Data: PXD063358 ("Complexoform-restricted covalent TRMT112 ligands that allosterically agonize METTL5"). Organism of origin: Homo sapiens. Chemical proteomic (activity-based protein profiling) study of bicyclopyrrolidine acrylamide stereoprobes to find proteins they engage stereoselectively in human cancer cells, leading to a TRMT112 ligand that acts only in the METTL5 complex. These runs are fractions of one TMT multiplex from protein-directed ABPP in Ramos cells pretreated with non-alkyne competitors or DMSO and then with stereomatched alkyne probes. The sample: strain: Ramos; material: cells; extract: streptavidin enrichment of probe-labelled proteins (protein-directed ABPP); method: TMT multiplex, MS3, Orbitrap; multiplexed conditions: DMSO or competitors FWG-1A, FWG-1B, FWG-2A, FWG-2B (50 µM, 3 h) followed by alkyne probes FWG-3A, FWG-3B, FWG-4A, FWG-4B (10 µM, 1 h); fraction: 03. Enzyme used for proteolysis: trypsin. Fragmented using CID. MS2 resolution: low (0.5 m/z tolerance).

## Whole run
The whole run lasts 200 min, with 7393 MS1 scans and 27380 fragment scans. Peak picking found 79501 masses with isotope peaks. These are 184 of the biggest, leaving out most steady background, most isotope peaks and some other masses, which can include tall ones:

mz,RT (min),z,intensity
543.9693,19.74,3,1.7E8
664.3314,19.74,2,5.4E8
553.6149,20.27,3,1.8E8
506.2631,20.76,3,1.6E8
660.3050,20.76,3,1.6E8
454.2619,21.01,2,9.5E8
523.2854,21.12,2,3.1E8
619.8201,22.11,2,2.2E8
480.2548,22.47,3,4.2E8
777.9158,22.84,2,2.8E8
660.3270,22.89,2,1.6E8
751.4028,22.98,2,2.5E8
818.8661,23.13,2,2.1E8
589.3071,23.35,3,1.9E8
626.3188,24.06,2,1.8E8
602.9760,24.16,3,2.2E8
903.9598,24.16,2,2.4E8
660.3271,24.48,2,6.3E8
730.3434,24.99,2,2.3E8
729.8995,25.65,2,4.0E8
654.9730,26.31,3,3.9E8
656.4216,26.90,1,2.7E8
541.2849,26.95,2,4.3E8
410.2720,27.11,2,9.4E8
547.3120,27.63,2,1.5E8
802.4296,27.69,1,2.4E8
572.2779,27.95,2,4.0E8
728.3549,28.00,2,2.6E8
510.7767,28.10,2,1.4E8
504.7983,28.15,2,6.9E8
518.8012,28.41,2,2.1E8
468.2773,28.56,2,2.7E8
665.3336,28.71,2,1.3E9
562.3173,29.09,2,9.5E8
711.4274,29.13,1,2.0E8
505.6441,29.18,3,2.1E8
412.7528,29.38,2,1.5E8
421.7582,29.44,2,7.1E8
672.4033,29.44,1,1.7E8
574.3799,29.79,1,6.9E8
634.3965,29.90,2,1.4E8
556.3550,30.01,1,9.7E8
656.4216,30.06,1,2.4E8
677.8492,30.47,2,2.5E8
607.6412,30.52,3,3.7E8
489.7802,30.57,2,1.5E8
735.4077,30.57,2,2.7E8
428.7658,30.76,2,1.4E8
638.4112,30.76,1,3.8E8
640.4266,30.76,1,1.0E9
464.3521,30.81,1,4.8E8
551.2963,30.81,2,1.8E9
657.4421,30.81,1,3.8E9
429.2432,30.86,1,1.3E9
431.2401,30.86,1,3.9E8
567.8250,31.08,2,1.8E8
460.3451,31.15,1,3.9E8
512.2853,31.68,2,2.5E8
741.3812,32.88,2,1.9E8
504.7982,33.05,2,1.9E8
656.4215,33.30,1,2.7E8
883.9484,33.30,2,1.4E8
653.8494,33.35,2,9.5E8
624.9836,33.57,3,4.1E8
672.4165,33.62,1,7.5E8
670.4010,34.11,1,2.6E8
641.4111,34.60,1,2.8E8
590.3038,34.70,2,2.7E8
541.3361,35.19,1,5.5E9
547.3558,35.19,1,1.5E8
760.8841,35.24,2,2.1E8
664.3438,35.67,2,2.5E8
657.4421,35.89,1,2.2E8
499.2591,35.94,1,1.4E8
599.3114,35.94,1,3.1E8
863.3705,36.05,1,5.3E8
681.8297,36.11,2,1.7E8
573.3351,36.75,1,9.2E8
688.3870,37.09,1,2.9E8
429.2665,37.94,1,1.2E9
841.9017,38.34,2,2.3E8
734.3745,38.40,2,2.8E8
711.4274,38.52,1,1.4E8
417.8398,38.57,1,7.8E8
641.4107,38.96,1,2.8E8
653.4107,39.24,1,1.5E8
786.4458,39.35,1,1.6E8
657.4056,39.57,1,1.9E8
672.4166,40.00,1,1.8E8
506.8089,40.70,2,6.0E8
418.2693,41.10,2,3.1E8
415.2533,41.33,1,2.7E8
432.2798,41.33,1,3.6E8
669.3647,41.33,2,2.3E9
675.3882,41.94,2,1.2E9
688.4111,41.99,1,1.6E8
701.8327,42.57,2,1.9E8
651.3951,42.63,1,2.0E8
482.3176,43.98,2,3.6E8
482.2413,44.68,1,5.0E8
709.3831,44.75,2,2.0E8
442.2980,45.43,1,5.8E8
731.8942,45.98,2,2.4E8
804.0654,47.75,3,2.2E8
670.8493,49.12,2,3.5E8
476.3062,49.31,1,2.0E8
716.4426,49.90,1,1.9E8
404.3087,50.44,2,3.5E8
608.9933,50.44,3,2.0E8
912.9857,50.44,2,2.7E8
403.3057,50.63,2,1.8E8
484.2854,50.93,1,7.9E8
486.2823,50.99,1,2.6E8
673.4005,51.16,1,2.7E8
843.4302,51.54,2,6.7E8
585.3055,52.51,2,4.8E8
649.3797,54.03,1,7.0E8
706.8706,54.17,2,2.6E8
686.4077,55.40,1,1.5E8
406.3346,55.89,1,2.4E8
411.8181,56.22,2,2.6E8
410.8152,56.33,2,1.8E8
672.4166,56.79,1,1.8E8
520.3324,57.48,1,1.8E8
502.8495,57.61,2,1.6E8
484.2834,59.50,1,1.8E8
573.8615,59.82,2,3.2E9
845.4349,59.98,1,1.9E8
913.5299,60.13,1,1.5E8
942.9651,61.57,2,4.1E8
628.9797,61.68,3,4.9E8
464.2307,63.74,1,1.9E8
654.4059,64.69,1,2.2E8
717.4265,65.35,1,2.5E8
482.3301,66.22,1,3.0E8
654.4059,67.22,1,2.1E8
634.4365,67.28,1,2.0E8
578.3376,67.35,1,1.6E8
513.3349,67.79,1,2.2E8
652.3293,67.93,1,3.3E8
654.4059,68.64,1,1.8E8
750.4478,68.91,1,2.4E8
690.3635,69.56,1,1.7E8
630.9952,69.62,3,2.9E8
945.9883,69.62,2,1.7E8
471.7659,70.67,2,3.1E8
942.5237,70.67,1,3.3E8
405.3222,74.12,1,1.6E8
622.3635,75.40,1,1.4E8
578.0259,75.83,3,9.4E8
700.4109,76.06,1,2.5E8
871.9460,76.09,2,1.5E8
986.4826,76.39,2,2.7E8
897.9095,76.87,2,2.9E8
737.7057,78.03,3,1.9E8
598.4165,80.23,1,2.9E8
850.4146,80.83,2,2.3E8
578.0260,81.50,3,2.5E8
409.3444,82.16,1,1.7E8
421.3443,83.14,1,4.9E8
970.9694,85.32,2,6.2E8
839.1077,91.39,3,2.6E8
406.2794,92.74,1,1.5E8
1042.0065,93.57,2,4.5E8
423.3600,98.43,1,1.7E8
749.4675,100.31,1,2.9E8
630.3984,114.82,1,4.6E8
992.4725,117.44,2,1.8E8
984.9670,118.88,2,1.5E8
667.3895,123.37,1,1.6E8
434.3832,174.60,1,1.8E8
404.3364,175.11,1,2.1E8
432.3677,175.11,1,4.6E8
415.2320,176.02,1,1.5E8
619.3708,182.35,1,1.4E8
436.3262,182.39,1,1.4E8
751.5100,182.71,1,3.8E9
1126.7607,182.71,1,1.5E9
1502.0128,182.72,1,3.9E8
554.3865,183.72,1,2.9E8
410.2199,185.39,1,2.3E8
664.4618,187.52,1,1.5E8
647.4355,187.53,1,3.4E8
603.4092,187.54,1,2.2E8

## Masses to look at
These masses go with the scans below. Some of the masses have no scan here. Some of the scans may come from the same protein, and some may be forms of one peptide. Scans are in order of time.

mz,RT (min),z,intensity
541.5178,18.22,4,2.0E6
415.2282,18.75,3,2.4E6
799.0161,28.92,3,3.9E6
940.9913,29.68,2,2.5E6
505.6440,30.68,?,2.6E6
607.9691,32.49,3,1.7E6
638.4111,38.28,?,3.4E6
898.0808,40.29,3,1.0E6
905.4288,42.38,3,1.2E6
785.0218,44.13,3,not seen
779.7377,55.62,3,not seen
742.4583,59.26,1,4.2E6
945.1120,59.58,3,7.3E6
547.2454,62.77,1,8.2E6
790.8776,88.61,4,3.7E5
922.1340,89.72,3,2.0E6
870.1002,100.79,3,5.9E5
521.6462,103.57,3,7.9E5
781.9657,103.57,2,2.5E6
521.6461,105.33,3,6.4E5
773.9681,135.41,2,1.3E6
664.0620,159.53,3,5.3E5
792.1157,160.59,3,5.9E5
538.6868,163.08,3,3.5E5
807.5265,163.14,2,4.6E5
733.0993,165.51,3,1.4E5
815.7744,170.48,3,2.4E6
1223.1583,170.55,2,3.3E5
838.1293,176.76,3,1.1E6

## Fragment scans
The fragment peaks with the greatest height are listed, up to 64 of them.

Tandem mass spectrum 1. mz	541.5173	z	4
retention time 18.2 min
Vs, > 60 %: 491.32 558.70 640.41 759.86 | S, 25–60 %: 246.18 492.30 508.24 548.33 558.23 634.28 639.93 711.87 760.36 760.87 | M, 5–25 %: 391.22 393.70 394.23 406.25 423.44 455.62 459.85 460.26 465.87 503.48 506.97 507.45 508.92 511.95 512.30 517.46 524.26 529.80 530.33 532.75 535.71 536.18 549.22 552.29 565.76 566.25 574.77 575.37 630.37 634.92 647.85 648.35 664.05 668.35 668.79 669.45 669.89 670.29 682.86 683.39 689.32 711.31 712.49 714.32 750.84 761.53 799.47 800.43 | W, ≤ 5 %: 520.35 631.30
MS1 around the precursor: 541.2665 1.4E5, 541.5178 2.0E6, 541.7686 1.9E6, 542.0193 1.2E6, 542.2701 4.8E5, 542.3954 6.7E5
Match: [TMTpro]-ADGPPGPHDGGDRPSAEAR 0.99
Marked peaks: y2 at 246.18, y6 at 630.37, y7^2+ at 393.70, y10^2+ at 508.24, y12^2+ at 634.28, y13^2+ at 682.86, y14^2+ at 711.31, y15^2+ at 759.86, y17^3+ at 558.70, b2 at 491.32, b3 at 548.33, b6 at 799.47, b9^2+ at 574.77, b12^2+ at 689.32, b17^3+ at 640.41, b3-18 at 530.33, a3 at 520.35, y11^2+ or b9-18^2+ at 565.76, b2 M+1 at 492.30, b3 M+1 at 549.22, y6 M+1 at 631.30, b6 M+1 at 800.43

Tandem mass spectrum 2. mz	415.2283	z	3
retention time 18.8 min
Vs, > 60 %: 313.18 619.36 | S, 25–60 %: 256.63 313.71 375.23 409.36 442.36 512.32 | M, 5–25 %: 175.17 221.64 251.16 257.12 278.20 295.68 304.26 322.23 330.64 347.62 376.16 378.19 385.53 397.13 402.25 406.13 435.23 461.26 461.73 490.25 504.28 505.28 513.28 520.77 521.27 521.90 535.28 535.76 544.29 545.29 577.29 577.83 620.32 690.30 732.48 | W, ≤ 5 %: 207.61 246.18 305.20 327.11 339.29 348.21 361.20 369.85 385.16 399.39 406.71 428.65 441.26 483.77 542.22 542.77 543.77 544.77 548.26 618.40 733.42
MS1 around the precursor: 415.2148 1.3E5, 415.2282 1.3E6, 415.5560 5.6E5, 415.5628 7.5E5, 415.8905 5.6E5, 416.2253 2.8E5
Match: [TMTpro]-AQDLHAER 0.99
Marked peaks: y1 at 175.17, y2 at 304.26, y3 at 375.23, y4 at 512.32, y4^2+ at 256.63, y5^2+ at 313.18, b2 at 504.28, b3 at 619.36, b4 at 732.48, b7^2+ at 535.76, prec-18^3+ at 409.36, b2 M+1 at 505.28, y4 M+1 at 513.28, b3 M+1 at 620.32, b4 M+1 at 733.42

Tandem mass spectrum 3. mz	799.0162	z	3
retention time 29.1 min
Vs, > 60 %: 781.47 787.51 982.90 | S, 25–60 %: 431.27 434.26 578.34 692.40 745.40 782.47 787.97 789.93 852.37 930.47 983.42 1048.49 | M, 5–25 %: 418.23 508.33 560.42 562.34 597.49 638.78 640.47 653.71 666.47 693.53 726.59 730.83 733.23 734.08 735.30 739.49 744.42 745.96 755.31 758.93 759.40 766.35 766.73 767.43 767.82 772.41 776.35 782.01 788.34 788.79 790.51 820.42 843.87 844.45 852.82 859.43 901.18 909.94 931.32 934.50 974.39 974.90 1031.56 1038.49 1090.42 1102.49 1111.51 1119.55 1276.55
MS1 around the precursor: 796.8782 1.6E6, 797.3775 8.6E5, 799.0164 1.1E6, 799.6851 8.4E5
Match: [TMTpro]-EYM[Oxidation]DAC[Carbamidomethyl]GEANNQNFQQR 0.99
Marked peaks: y3 at 431.27, y4 at 578.34, y5 at 692.40, y6 at 820.42, y7 at 934.50, y8 at 1048.49, y9 at 1119.55, b1 at 434.26, b2 at 597.49, b3 at 744.42, b4 at 859.43, b5 at 930.47, b6 at 1090.42, b8 at 1276.55, b8^2+ at 638.78, b12^2+ at 852.37, b14^2+ at 982.90, y9^2+ or y4-18 at 560.42, y5 M+1 at 693.53, b5 M+1 at 931.32

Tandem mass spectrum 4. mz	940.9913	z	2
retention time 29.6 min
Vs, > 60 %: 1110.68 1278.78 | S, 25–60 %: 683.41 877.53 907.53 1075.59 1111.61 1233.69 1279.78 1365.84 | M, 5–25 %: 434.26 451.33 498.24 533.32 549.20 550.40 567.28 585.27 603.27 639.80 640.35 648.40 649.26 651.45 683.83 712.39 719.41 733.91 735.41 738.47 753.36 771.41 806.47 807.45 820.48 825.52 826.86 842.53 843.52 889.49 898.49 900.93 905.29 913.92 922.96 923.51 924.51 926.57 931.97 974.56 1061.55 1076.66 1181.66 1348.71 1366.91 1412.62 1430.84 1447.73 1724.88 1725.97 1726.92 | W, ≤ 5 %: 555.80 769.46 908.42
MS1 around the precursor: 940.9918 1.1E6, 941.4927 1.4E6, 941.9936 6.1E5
Match: EVDATSPAPSTSSTVK[TMTpro] 0.99
Marked peaks: y1 at 451.33, y2 at 550.40, y3 at 651.45, y4 at 738.47, y5 at 825.52, y6 at 926.57, y8 at 1110.68, y8^2+ at 555.80, y9 at 1181.66, y10 at 1278.78, y11 at 1365.84, y11^2+ at 683.41, y12^2+ at 733.91, y13^2+ at 769.46, b6 at 603.27, b8 at 771.41, b15 at 1430.84, y1-17 at 434.26, y2-17 at 533.32, y11-17 at 1348.71, b5-18 at 498.24, b6-18 at 585.27, b8-18 at 753.36, b15-18 at 1412.62, prec-18^2+ at 931.97, y8 M+1 at 1111.61, y10 M+1 at 1279.78, y11 M+1 at 1366.91

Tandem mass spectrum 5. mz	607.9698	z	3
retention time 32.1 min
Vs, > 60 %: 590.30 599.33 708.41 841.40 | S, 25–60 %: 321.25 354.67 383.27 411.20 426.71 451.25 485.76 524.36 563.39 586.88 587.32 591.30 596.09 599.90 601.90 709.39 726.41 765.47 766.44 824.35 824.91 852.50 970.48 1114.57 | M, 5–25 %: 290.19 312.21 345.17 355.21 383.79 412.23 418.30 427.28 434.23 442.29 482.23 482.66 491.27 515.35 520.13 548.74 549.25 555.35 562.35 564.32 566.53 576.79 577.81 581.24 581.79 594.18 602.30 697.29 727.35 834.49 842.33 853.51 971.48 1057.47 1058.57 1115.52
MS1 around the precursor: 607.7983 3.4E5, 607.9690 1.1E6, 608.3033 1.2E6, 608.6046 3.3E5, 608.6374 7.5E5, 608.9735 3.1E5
Match: [TMTpro]-Q[Deamidated]EYDESGPSIVHR 0.98
Marked peaks: y2 at 312.21, y3 at 411.20, y4 at 524.36, y6 at 708.41, y6^2+ at 354.67, y7 at 765.47, y7^2+ at 383.27, y8 at 852.50, y8^2+ at 426.71, y9^2+ at 491.27, b1 at 434.23, b2 at 563.39, b3 at 726.41, b4 at 841.40, b5 at 970.48, b6 at 1057.47, b7 at 1114.57, y8-18 at 834.49, y10^2+ or b7-18^2+ at 548.74, b4-17 or b12^2+ at 824.35, prec-18^3+ at 602.30, b2 M+1 at 564.32, y6 M+1 at 709.39, b3 M+1 at 727.35, y7 M+1 at 766.44, b4 M+1 at 842.33, y8 M+1 at 853.51, b5 M+1 at 971.48, b6 M+1 at 1058.57, b7 M+1 at 1115.52

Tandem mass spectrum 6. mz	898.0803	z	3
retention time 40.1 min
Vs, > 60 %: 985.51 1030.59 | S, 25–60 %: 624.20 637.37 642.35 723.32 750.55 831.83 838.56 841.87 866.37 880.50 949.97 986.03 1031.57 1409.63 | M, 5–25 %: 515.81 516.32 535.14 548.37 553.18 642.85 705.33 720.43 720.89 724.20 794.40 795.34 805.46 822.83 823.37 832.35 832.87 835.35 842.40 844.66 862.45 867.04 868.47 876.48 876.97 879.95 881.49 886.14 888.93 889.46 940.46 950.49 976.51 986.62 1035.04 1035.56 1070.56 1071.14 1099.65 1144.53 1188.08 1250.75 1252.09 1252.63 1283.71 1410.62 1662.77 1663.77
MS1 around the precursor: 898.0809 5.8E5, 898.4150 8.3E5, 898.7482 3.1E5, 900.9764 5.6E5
Match: [Acetyl]-M[Oxidation]ESM[Oxidation]AVATDGGERPGVPAGSGLSASQR 0.99
Marked peaks: y5 at 548.37, y8 at 805.46, y9 at 862.45, y11 at 1030.59, y11^2+ at 515.81, y14 at 1283.71, y14^2+ at 642.35, y15^2+ at 720.43, y18^2+ at 841.87, y20^2+ at 949.97, y21^2+ at 985.51, y22^2+ at 1035.04, y23^2+ at 1070.56, y26^2+ at 1252.09, y26^3+ at 835.35, b4 at 553.18, b5 at 624.20, b6 at 723.32, b7 at 794.40, b13 at 1409.63, b16 at 1662.77, b16^2+ at 831.83, b17^2+ at 880.50, b4-18 at 535.14, b26-18^2+ at 1250.75, b6-18 or b13^2+ at 705.33, b6 M+1 at 724.20, b7 M+1 at 795.34, y11 M+1 at 1031.57, b13 M+1 at 1410.62, b16 M+1 at 1663.77

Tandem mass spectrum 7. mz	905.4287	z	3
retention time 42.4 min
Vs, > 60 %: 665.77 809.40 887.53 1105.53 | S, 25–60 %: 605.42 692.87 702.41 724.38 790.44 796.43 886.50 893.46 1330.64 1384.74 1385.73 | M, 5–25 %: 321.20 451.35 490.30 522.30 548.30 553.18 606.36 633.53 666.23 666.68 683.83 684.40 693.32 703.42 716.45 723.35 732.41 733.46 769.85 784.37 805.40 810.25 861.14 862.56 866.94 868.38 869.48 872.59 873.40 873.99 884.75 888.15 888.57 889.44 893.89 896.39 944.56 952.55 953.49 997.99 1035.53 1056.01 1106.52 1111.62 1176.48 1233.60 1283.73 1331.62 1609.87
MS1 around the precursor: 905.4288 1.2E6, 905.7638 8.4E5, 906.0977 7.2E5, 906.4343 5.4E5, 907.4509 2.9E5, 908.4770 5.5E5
Match: [TMTpro]-C[Carbamidomethyl]EEC[Carbamidomethyl]GRSFTC[Carbamidomethyl]RQDLC[Carbamidomethyl]K[TMTpro] 0.85
Marked peaks: y1 at 451.35, y3 at 724.38, y7 at 1283.73, y8 at 1384.74, y8^2+ at 692.87, y11^2+ at 888.15, b3 at 723.35, b8 at 1330.64, b8^2+ at 665.77, b9^2+ at 716.45, b10^2+ at 796.43, b14^3+ at 702.41, b8 M+1 at 1331.62, y8 M+1 at 1385.73

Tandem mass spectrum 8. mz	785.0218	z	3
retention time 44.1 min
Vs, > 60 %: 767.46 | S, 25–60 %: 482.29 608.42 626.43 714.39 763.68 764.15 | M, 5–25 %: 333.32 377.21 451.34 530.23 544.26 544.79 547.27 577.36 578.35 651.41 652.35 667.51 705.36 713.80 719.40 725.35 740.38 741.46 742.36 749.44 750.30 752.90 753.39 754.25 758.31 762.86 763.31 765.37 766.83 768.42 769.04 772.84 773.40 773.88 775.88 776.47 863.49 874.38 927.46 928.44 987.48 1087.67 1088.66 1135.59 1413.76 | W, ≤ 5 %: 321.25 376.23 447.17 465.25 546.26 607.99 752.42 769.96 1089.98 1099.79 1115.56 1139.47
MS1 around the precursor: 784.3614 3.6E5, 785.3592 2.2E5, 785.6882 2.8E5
Match: [TMTpro]-DTGSM[Oxidation]DPDVQLC[Carbamidomethyl]HC[Carbamidomethyl]IER 0.90
Marked peaks: y4 at 577.36, y5 at 714.39, y6 at 874.38, y7 at 987.48, y8 at 1115.56, y9^2+ at 607.99, y11^2+ at 713.80, b6 at 927.46, b8 at 1139.47, b11^2+ at 740.38, b16^2+ at 1089.98, b6 M+1 at 928.44

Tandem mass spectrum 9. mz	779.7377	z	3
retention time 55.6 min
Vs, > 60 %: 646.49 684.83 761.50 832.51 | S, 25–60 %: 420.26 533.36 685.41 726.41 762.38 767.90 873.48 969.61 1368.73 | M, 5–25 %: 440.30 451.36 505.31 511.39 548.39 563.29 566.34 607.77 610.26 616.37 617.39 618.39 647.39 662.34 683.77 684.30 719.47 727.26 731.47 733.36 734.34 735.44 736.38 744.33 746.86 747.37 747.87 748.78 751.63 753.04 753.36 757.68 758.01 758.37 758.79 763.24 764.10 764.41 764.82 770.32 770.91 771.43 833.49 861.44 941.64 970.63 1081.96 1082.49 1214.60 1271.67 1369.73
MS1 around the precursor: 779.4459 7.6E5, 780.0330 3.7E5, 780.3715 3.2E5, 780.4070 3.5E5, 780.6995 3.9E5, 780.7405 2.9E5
Match: [TMTpro]-EEVVAHPGPEEQDSLLQR 0.99
Marked peaks: y5 at 616.37, y6 at 731.47, y10 at 1214.60, y10^2+ at 607.77, y11 at 1271.67, y12 at 1368.73, y12^2+ at 684.83, y13^2+ at 753.36, b2 at 563.29, b3 at 662.34, b4 at 761.50, b5 at 832.51, b6 at 969.61, b13^2+ at 861.44, y4-18 at 511.39, y5 M+1 at 617.39, b4 M+1 at 762.38, b5 M+1 at 833.49, b6 M+1 at 970.63, y12 M+1 at 1369.73

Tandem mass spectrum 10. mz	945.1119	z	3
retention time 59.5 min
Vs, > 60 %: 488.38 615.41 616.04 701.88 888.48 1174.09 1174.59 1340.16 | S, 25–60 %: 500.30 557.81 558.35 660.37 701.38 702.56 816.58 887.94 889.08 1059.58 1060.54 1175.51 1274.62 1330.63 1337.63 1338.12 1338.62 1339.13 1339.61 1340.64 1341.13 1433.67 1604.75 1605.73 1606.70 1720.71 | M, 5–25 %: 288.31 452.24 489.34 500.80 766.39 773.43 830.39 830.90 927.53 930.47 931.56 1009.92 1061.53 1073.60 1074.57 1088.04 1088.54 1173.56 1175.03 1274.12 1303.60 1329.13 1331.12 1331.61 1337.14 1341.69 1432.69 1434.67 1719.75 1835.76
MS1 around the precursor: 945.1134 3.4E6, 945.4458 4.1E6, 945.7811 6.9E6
Match: [TMTpro]-FK[TMTpro]DDDGDEEDENGVGDAELR 0.99
Marked peaks: y2 at 288.31, y4 at 488.38, y6 at 660.37, y8 at 816.58, y9 at 930.47, y10 at 1059.58, y11 at 1174.59, y12 at 1303.60, y13 at 1432.69, y15 at 1604.75, y16 at 1719.75, b1 at 452.24, b3^2+ at 500.30, b4^2+ at 557.81, b5^2+ at 615.41, b7^2+ at 701.38, b9^2+ at 830.39, b10^2+ at 887.94, b12^2+ at 1009.92, b16^2+ at 1173.56, y4 M+1 at 489.34, y9 M+1 at 931.56

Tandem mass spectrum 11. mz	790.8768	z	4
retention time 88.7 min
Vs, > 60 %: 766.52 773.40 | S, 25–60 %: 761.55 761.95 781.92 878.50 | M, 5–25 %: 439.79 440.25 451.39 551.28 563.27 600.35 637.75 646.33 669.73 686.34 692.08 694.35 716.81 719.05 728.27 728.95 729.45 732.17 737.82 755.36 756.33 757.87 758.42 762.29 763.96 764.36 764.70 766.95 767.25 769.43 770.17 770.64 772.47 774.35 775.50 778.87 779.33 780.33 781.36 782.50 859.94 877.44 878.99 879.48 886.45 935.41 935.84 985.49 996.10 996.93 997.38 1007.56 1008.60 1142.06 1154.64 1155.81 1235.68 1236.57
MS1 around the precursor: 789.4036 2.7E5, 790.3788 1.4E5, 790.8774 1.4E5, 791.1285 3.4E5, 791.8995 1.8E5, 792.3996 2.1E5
Match: [TMTpro]-EEERPSS[Phospho]EDEIALHFEPPNAPLNR 0.60 or [TMTpro]-EEERPS[Phospho]SEDEIALHFEPPNAPLNR 0.30
Marked peaks under the best match: y8 at 878.50, y8^2+ at 439.79, y9 at 1007.56, y10 at 1154.64, y15^2+ at 859.94, b2 at 563.27, b7^2+ at 600.35, b12^2+ at 878.99, b13^2+ at 935.41, b16^3+ at 761.95, y23-98^3+ at 877.44, b7-98^2+ at 551.28, b10-98^2+ at 737.82, b13-98^2+ at 886.45, prec-98^4+ at 766.52, y9 M+1 at 1008.60, y10 M+1 at 1155.81

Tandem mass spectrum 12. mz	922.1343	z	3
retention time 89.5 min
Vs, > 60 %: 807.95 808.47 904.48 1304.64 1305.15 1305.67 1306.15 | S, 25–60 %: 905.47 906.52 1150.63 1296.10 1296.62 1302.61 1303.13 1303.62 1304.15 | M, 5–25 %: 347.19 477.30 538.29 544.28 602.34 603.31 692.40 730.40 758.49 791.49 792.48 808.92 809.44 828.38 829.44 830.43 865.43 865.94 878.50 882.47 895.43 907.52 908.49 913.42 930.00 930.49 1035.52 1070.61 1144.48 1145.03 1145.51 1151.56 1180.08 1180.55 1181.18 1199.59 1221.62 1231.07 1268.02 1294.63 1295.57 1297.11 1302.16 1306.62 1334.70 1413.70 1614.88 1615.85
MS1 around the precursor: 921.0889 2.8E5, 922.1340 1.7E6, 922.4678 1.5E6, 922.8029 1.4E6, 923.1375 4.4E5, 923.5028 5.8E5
Match: [TMTpro]-TASGAVDEDALTLEELEEQQRR 0.99
Marked peaks: y8^2+ at 544.28, y13 at 1614.88, y13^2+ at 807.95, y14^2+ at 865.94, y15^2+ at 930.00, y21^2+ at 1180.55, b2 at 477.30, b5 at 692.40, b6 at 791.49, b7 at 906.52, b8 at 1035.52, b9 at 1150.63, b10 at 1221.62, b11 at 1334.70, b21^2+ at 1296.10, y6-17 at 828.38, y8-17 at 1070.61, y9-17 at 1199.59, a7 at 878.50, y20^2+ or b19-18^2+ at 1144.48, b6 M+1 at 792.48, b7 M+1 at 907.52, b9 M+1 at 1151.56, y13 M+1 at 1615.85

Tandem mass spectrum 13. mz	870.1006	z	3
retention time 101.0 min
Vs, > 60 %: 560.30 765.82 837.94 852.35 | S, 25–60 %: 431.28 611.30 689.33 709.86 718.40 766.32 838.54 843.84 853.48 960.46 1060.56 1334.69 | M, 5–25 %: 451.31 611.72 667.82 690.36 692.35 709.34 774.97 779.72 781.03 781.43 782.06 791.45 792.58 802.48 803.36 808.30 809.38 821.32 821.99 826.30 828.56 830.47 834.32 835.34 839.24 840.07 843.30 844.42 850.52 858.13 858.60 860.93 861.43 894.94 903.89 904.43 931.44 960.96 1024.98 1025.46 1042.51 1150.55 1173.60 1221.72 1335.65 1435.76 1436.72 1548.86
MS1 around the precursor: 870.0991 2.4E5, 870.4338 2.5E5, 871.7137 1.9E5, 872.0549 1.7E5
Compared with scan 12, this peptide measures about 156.10 Da lighter. Shared peaks include scan 12's b5, b6, b9, b10 and b11. Moved by the same mass, divided by the ion's charge: that scan's y15^2+ to 852.35 (y14^2+ here).
Match: [TMTpro]-TASGAVDEDALTLEELEEQQR 0.99
Marked peaks: y3 at 431.28, y4 at 560.30, y5 at 689.33, y6 at 802.48, y7 at 931.44, y8 at 1060.56, y9 at 1173.60, y14^2+ at 852.35, b5 at 692.35, b6 at 791.45, b9 at 1150.55, b10 at 1221.72, b10^2+ at 611.30, b11 at 1334.69, b11^2+ at 667.82, b12 at 1435.76, b12^2+ at 718.40, b13 at 1548.86, b13^2+ at 774.97, b15^2+ at 903.89, b16^2+ at 960.46, b17^2+ at 1024.98, y8-18 at 1042.51, b12-18^2+ at 709.34, b13-18^2+ at 765.82, b14-18^2+ at 830.47, b15-18^2+ at 894.94, y5 M+1 at 690.36, y6 M+1 at 803.36, b11 M+1 at 1335.65, b12 M+1 at 1436.72

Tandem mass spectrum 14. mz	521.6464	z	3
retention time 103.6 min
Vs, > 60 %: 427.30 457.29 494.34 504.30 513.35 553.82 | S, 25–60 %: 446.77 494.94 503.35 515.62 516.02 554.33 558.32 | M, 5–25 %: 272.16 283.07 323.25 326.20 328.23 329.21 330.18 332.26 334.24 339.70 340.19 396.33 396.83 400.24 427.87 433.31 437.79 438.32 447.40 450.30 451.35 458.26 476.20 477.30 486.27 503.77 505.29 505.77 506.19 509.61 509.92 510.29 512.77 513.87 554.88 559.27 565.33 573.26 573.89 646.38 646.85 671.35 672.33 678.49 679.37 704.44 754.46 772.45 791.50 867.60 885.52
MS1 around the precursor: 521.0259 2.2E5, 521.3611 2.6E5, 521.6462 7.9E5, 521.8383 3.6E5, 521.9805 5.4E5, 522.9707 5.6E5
Match: [TMTpro]-M[Oxidation]ILLTLTGQPR 0.99
Marked peaks: y2 at 272.16, y3 at 400.24, y4 at 457.29, y5 at 558.32, y6 at 671.35, y7 at 772.45, y8 at 885.52, b2 at 565.33, b3 at 678.49, b4 at 791.50, b5^2+ at 446.77, b6^2+ at 503.35, b7^2+ at 553.82, b9^2+ at 646.38, y7-18 at 754.46, y8-18 at 867.60, b6-18^2+ at 494.34, prec-18^3+ at 515.62, y4 M+1 at 458.26, y5 M+1 at 559.27, b3 M+1 at 679.37

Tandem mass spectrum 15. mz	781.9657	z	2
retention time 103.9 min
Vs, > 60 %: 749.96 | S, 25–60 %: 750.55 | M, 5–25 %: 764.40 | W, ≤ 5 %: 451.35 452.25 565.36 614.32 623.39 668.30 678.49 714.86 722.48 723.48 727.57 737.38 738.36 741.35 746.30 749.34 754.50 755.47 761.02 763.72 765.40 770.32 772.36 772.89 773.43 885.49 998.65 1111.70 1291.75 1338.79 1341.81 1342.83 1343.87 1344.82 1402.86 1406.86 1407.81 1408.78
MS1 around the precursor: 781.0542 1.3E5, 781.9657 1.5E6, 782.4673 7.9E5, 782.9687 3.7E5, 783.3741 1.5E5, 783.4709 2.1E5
Match: [TMTpro]-M[Oxidation]ILLTLTGQPR 0.90
Marked peaks: y9 at 998.65, y7-18 at 754.50, prec-18^2+ at 772.89

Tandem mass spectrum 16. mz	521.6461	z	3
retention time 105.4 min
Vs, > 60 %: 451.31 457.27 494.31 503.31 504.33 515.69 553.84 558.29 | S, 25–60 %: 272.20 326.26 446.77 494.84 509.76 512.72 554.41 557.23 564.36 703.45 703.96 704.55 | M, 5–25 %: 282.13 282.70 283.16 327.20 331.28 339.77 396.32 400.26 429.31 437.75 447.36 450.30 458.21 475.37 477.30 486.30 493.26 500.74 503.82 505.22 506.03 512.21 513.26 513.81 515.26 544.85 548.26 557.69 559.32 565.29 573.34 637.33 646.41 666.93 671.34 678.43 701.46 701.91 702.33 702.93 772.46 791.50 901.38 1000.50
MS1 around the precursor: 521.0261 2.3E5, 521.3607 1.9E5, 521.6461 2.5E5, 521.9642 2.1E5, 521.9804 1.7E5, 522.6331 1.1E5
Same precursor as scan 14, but 2 min later. The peaks in common include that scan's b7^2+, b9^2+, y2, y3, y4, y5, y6 and y7.
Match: [TMTpro]-M[Oxidation]ILLTLTGQPR 0.99
Marked peaks: y2 at 272.20, y3 at 400.26, y4 at 457.27, y5 at 558.29, y6 at 671.34, y7 at 772.46, b3 at 678.43, b4 at 791.50, b5^2+ at 446.77, b6^2+ at 503.31, b7^2+ at 553.84, b9^2+ at 646.41, b6-18^2+ at 494.31, b7-18^2+ at 544.85, b9-18^2+ at 637.33, prec-18^3+ at 515.69, y4 M+1 at 458.21, y5 M+1 at 559.32

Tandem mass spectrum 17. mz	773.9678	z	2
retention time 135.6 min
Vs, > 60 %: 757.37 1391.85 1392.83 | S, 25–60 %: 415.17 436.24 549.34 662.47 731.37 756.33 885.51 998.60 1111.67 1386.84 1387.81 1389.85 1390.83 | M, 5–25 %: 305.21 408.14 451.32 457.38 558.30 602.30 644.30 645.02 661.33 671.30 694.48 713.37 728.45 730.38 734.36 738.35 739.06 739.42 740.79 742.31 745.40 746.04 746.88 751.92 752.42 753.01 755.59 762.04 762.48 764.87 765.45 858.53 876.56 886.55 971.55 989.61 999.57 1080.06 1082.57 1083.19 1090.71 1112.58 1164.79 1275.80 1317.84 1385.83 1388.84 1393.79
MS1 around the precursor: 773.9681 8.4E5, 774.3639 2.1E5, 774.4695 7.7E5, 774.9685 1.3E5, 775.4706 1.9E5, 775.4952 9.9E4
Compared with scan 16, the neutral mass is about 16.00 Da lighter. The peaks in common include that scan's y4, y5 and y6. Shifted by that mass: scan 16's b3 to 662.47.
Match: [TMTpro]-MILLTLTGQPR 0.99
Marked peaks: y4 at 457.38, y5 at 558.30, y6 at 671.30, y8 at 885.51, y9 at 998.60, y10 at 1111.67, b1 at 436.24, b2 at 549.34, b3 at 662.47, b5 at 876.56, b6 at 989.61, b7 at 1090.71, b9 at 1275.80, b5-18 at 858.53, b6-18 at 971.55, a1 at 408.14, prec-18^2+ at 764.87, y8 M+1 at 886.55, y9 M+1 at 999.57, y10 M+1 at 1112.58

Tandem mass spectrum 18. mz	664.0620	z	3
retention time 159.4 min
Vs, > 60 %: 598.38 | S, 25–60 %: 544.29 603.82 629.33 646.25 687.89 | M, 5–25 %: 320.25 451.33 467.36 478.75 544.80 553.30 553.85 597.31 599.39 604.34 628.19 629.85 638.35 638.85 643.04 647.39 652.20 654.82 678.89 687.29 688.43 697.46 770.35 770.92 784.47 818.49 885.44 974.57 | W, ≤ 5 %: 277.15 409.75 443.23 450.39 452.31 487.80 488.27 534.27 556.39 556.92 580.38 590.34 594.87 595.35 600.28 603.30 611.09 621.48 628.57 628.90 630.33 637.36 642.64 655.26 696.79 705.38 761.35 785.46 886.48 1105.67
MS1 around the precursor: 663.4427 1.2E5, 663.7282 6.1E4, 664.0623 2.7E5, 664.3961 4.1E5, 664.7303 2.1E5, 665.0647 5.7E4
Match: [TMTpro]-ISSILSSLTSVM[Oxidation]K[TMTpro] 0.99
Marked peaks: y1 at 451.33, y2 at 598.38, y3 at 697.46, y4 at 784.47, y5 at 885.44, y5^2+ at 443.23, b4 at 705.38, b5 at 818.49, b8 at 1105.67, b8^2+ at 553.30, b9^2+ at 603.82, b12^2+ at 770.35, y2-18 at 580.38, b7-18 at 974.57, b8-18^2+ at 544.29, b10-18^2+ at 638.35, b11-18^2+ at 687.89, y1 M+1 at 452.31, y2 M+1 at 599.39, y4 M+1 at 785.46, y5 M+1 at 886.48

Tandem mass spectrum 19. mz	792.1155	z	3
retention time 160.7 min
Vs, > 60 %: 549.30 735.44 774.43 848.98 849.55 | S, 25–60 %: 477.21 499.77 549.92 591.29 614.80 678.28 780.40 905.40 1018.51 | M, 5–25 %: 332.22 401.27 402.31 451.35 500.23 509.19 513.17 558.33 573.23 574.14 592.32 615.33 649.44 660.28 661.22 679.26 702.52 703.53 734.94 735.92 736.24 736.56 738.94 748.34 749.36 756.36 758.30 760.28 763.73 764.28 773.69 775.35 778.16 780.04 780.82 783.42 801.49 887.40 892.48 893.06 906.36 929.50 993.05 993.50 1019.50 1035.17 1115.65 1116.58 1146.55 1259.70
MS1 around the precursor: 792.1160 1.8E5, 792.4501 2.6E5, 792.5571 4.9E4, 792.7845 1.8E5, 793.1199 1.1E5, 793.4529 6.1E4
Match: [TMTpro]-ALNVVQSVLQINLSNSTNR 0.99
Marked peaks: y4 at 477.21, y5 at 591.29, y6 at 678.28, y8 at 905.40, y9 at 1018.51, y10 at 1146.55, y11 at 1259.70, b4 at 702.52, b5 at 801.49, b6 at 929.50, b8 at 1115.65, b9^2+ at 614.80, b11^2+ at 735.44, b13^2+ at 848.98, b14^2+ at 892.48, b16^2+ at 993.05, y5-18 at 573.23, y6-18 at 660.28, y6-17 at 661.22, y8-18 at 887.40, b12-18^2+ or b5-18 at 783.42, y5 M+1 at 592.32, y6 M+1 at 679.26, y8 M+1 at 906.36, y9 M+1 at 1019.50, b8 M+1 at 1116.58

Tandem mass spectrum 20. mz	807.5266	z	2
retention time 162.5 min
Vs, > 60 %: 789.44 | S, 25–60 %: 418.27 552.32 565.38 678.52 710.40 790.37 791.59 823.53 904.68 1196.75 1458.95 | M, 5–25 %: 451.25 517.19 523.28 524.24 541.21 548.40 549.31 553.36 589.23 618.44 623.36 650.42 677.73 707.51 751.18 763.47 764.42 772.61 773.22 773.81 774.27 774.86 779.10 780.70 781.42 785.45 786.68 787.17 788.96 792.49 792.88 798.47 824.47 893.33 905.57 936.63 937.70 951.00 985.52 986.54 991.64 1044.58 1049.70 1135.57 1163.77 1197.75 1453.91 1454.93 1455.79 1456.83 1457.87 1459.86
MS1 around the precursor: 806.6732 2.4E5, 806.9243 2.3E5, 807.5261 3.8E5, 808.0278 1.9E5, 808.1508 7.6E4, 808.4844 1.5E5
Match: [TMTpro]-LFLIISATK[TMTpro] 0.99
Marked peaks: y1 at 451.25, y2 at 552.32, y3 at 623.36, y4 at 710.40, y5 at 823.53, y6 at 936.63, y7 at 1049.70, y8 at 1196.75, b1 at 418.27, b2 at 565.38, b3 at 678.52, b4 at 791.59, b5 at 904.68, b6 at 991.64, b8 at 1163.77, b7-18 at 1044.58, a3 at 650.42, prec-18^2+ at 798.47, y2 M+1 at 553.36, b4 M+1 at 792.49, y5 M+1 at 824.47, b5 M+1 at 905.57, y6 M+1 at 937.70, y8 M+1 at 1197.75

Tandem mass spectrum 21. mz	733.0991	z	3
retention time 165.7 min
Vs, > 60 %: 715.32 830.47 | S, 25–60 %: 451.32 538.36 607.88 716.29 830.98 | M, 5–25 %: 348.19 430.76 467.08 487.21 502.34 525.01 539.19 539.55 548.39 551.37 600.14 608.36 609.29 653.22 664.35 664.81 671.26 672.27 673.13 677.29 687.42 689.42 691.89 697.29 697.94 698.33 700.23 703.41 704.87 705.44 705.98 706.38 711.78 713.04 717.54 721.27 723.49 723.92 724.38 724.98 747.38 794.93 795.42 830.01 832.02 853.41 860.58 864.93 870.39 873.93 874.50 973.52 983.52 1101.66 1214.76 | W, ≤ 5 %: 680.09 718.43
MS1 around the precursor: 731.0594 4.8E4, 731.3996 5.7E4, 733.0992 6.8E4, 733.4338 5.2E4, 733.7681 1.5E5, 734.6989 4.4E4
Match: [TMTpro]-GGSQILLQLLM[Oxidation]NASK[TMTpro] 0.99
Marked peaks: y1 at 451.32, y2 at 538.36, y4 at 723.49, y5 at 870.39, y6 at 983.52, b5 at 747.38, b6 at 860.58, b6^2+ at 430.76, b7 at 973.52, b7^2+ at 487.21, b8 at 1101.66, b8^2+ at 551.37, b9 at 1214.76, b9^2+ at 607.88, b10^2+ at 664.35, b12^2+ at 795.42, b13^2+ at 830.47, y4-18 at 705.44, y4-17 at 706.38, y5-17 at 853.41, y2 M+1 at 539.19

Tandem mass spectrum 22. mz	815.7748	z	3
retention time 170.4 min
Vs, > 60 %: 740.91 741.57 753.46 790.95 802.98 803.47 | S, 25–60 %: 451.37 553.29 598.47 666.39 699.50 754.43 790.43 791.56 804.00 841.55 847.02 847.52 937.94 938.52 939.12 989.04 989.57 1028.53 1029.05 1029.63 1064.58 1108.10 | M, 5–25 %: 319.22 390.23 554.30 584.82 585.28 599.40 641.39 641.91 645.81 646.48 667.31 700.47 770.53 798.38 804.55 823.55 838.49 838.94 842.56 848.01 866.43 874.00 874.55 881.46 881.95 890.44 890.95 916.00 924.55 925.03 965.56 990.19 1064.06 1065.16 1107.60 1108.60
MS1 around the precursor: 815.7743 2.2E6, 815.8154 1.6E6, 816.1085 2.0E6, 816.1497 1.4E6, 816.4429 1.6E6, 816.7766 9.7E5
Match: [TMTpro]-NTPAM[Oxidation]YVAIQAVLSLYASGR 0.90
Marked peaks: y3 at 319.22, y4 at 390.23, y5 at 553.29, y6 at 666.39, y7 at 753.46, y8 at 866.43, y9 at 965.56, b11^2+ at 740.91, b12^2+ at 790.43, b13^2+ at 847.02, b14^2+ at 890.44, b16^2+ at 1029.05, b17^2+ at 1064.06, b18^2+ at 1107.60, y5 M+1 at 554.30, y6 M+1 at 667.31, y7 M+1 at 754.43

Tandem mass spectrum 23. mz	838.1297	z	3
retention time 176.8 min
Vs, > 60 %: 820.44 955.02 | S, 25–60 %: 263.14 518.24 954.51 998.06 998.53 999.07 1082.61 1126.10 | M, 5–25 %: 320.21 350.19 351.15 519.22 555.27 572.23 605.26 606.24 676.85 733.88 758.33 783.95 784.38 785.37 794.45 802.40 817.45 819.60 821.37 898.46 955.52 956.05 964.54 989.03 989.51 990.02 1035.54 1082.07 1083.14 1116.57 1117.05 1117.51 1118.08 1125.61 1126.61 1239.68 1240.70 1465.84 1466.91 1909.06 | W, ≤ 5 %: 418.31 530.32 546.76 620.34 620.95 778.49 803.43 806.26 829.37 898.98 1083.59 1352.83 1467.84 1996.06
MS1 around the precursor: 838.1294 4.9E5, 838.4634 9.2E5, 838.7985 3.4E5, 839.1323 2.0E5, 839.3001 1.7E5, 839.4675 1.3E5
Match: [TMTpro]-LAAGSLFAGFLITNNISPASPF 0.90
Marked peaks: y2 at 263.14, y3 at 350.19, y5 at 518.24, y6 at 605.26, b1 at 418.31, b6 at 817.45, b7 at 964.54, b8 at 1035.54, b10 at 1239.68, b11 at 1352.83, b11^2+ at 676.85, b12 at 1465.84, b12^2+ at 733.88, b13^2+ at 784.38, b16^2+ at 955.02, b17^2+ at 998.53, b19^2+ at 1082.07, b20^2+ at 1126.10, b17-18^2+ at 989.03, b20-18^2+ at 1116.57, y3 M+1 at 351.15, y5 M+1 at 519.22, y6 M+1 at 606.24, b10 M+1 at 1240.70, b12 M+1 at 1466.91

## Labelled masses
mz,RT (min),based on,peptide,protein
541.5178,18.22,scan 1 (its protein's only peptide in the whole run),[TMTpro]-ADGPPGPHDGGDRPSAEAR,TBC1D10B (rests on one peptide)
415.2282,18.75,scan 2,[TMTpro]-AQDLHAER,PTGES2
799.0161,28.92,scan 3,[TMTpro]-EYM[Oxidation]DAC[Carbamidomethyl]GEANNQNFQQR,ZCCHC8
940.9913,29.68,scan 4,EVDATSPAPSTSSTVK[TMTpro],IFI16
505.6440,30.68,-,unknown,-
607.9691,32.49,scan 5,[TMTpro]-Q[Deamidated]EYDESGPSIVHR,ACTG1 (or a close relative)
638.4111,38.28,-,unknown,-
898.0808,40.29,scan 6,[Acetyl]-M[Oxidation]ESM[Oxidation]AVATDGGERPGVPAGSGLSASQR,CAMLG
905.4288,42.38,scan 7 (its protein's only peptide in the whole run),[TMTpro]-C[Carbamidomethyl]EEC[Carbamidomethyl]GRSFTC[Carbamidomethyl]RQDLC[Carbamidomethyl]K[TMTpro],ZNF284 (rests on one peptide)
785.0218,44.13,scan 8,[TMTpro]-DTGSM[Oxidation]DPDVQLC[Carbamidomethyl]HC[Carbamidomethyl]IER,INTS2
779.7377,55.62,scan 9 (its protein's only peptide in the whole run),[TMTpro]-EEVVAHPGPEEQDSLLQR,KMT2B (rests on one peptide)
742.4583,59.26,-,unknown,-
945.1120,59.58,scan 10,[TMTpro]-FK[TMTpro]DDDGDEEDENGVGDAELR,ZCCHC8
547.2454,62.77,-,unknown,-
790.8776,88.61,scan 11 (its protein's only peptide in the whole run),[TMTpro]-EEERPSS[Phospho]EDEIALHFEPPNAPLNR (site uncertain),BCL6 (rests on one peptide)
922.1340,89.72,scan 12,[TMTpro]-TASGAVDEDALTLEELEEQQRR,ZCCHC8
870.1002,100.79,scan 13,[TMTpro]-TASGAVDEDALTLEELEEQQR,ZCCHC8
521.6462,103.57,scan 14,[TMTpro]-M[Oxidation]ILLTLTGQPR,MT-ND5
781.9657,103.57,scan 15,[TMTpro]-M[Oxidation]ILLTLTGQPR,MT-ND5
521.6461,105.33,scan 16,[TMTpro]-M[Oxidation]ILLTLTGQPR,MT-ND5
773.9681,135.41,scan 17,[TMTpro]-MILLTLTGQPR,MT-ND5
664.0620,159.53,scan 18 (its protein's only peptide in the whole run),[TMTpro]-ISSILSSLTSVM[Oxidation]K[TMTpro],RPRD2 (rests on one peptide)
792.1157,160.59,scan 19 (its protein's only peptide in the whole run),[TMTpro]-ALNVVQSVLQINLSNSTNR,NOL8 (rests on one peptide)
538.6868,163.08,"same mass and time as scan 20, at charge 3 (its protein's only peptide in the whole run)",[TMTpro]-LFLIISATK[TMTpro],AP5Z1 (rests on one peptide)
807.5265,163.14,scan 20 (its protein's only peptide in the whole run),[TMTpro]-LFLIISATK[TMTpro],AP5Z1 (rests on one peptide)
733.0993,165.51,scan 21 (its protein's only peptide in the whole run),[TMTpro]-GGSQILLQLLM[Oxidation]NASK[TMTpro],AGTPBP1 (rests on one peptide)
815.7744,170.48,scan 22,[TMTpro]-NTPAM[Oxidation]YVAIQAVLSLYASGR,ACTG1 (or a close relative)
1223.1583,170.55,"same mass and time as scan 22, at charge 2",[TMTpro]-NTPAM[Oxidation]YVAIQAVLSLYASGR,ACTG1 (or a close relative)
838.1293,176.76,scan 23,[TMTpro]-LAAGSLFAGFLITNNISPASPF,MT-ND5

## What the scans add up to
- Scans 3, 10, 12 and 13: 4 peptides of Zinc finger CCHC domain-containing protein 8 (ZCCHC8, Q6NZY4). These scans cover residues 31-50, 257-273 and 505-526 of its 707 residues.
- Scans 5 and 22: 2 peptides of Actin, cytoplasmic 2 (ACTG1, P63261). These scans cover residues 128-147 and 360-372 of its 375 residues. Each could also come from a close relative.
- Scans 14, 15, 16, 17 and 23: 2 peptides of NADH-ubiquinone oxidoreductase chain 5 (MT-ND5, P03915). These scans cover residues 426-436 and 457-478 of its 603 residues.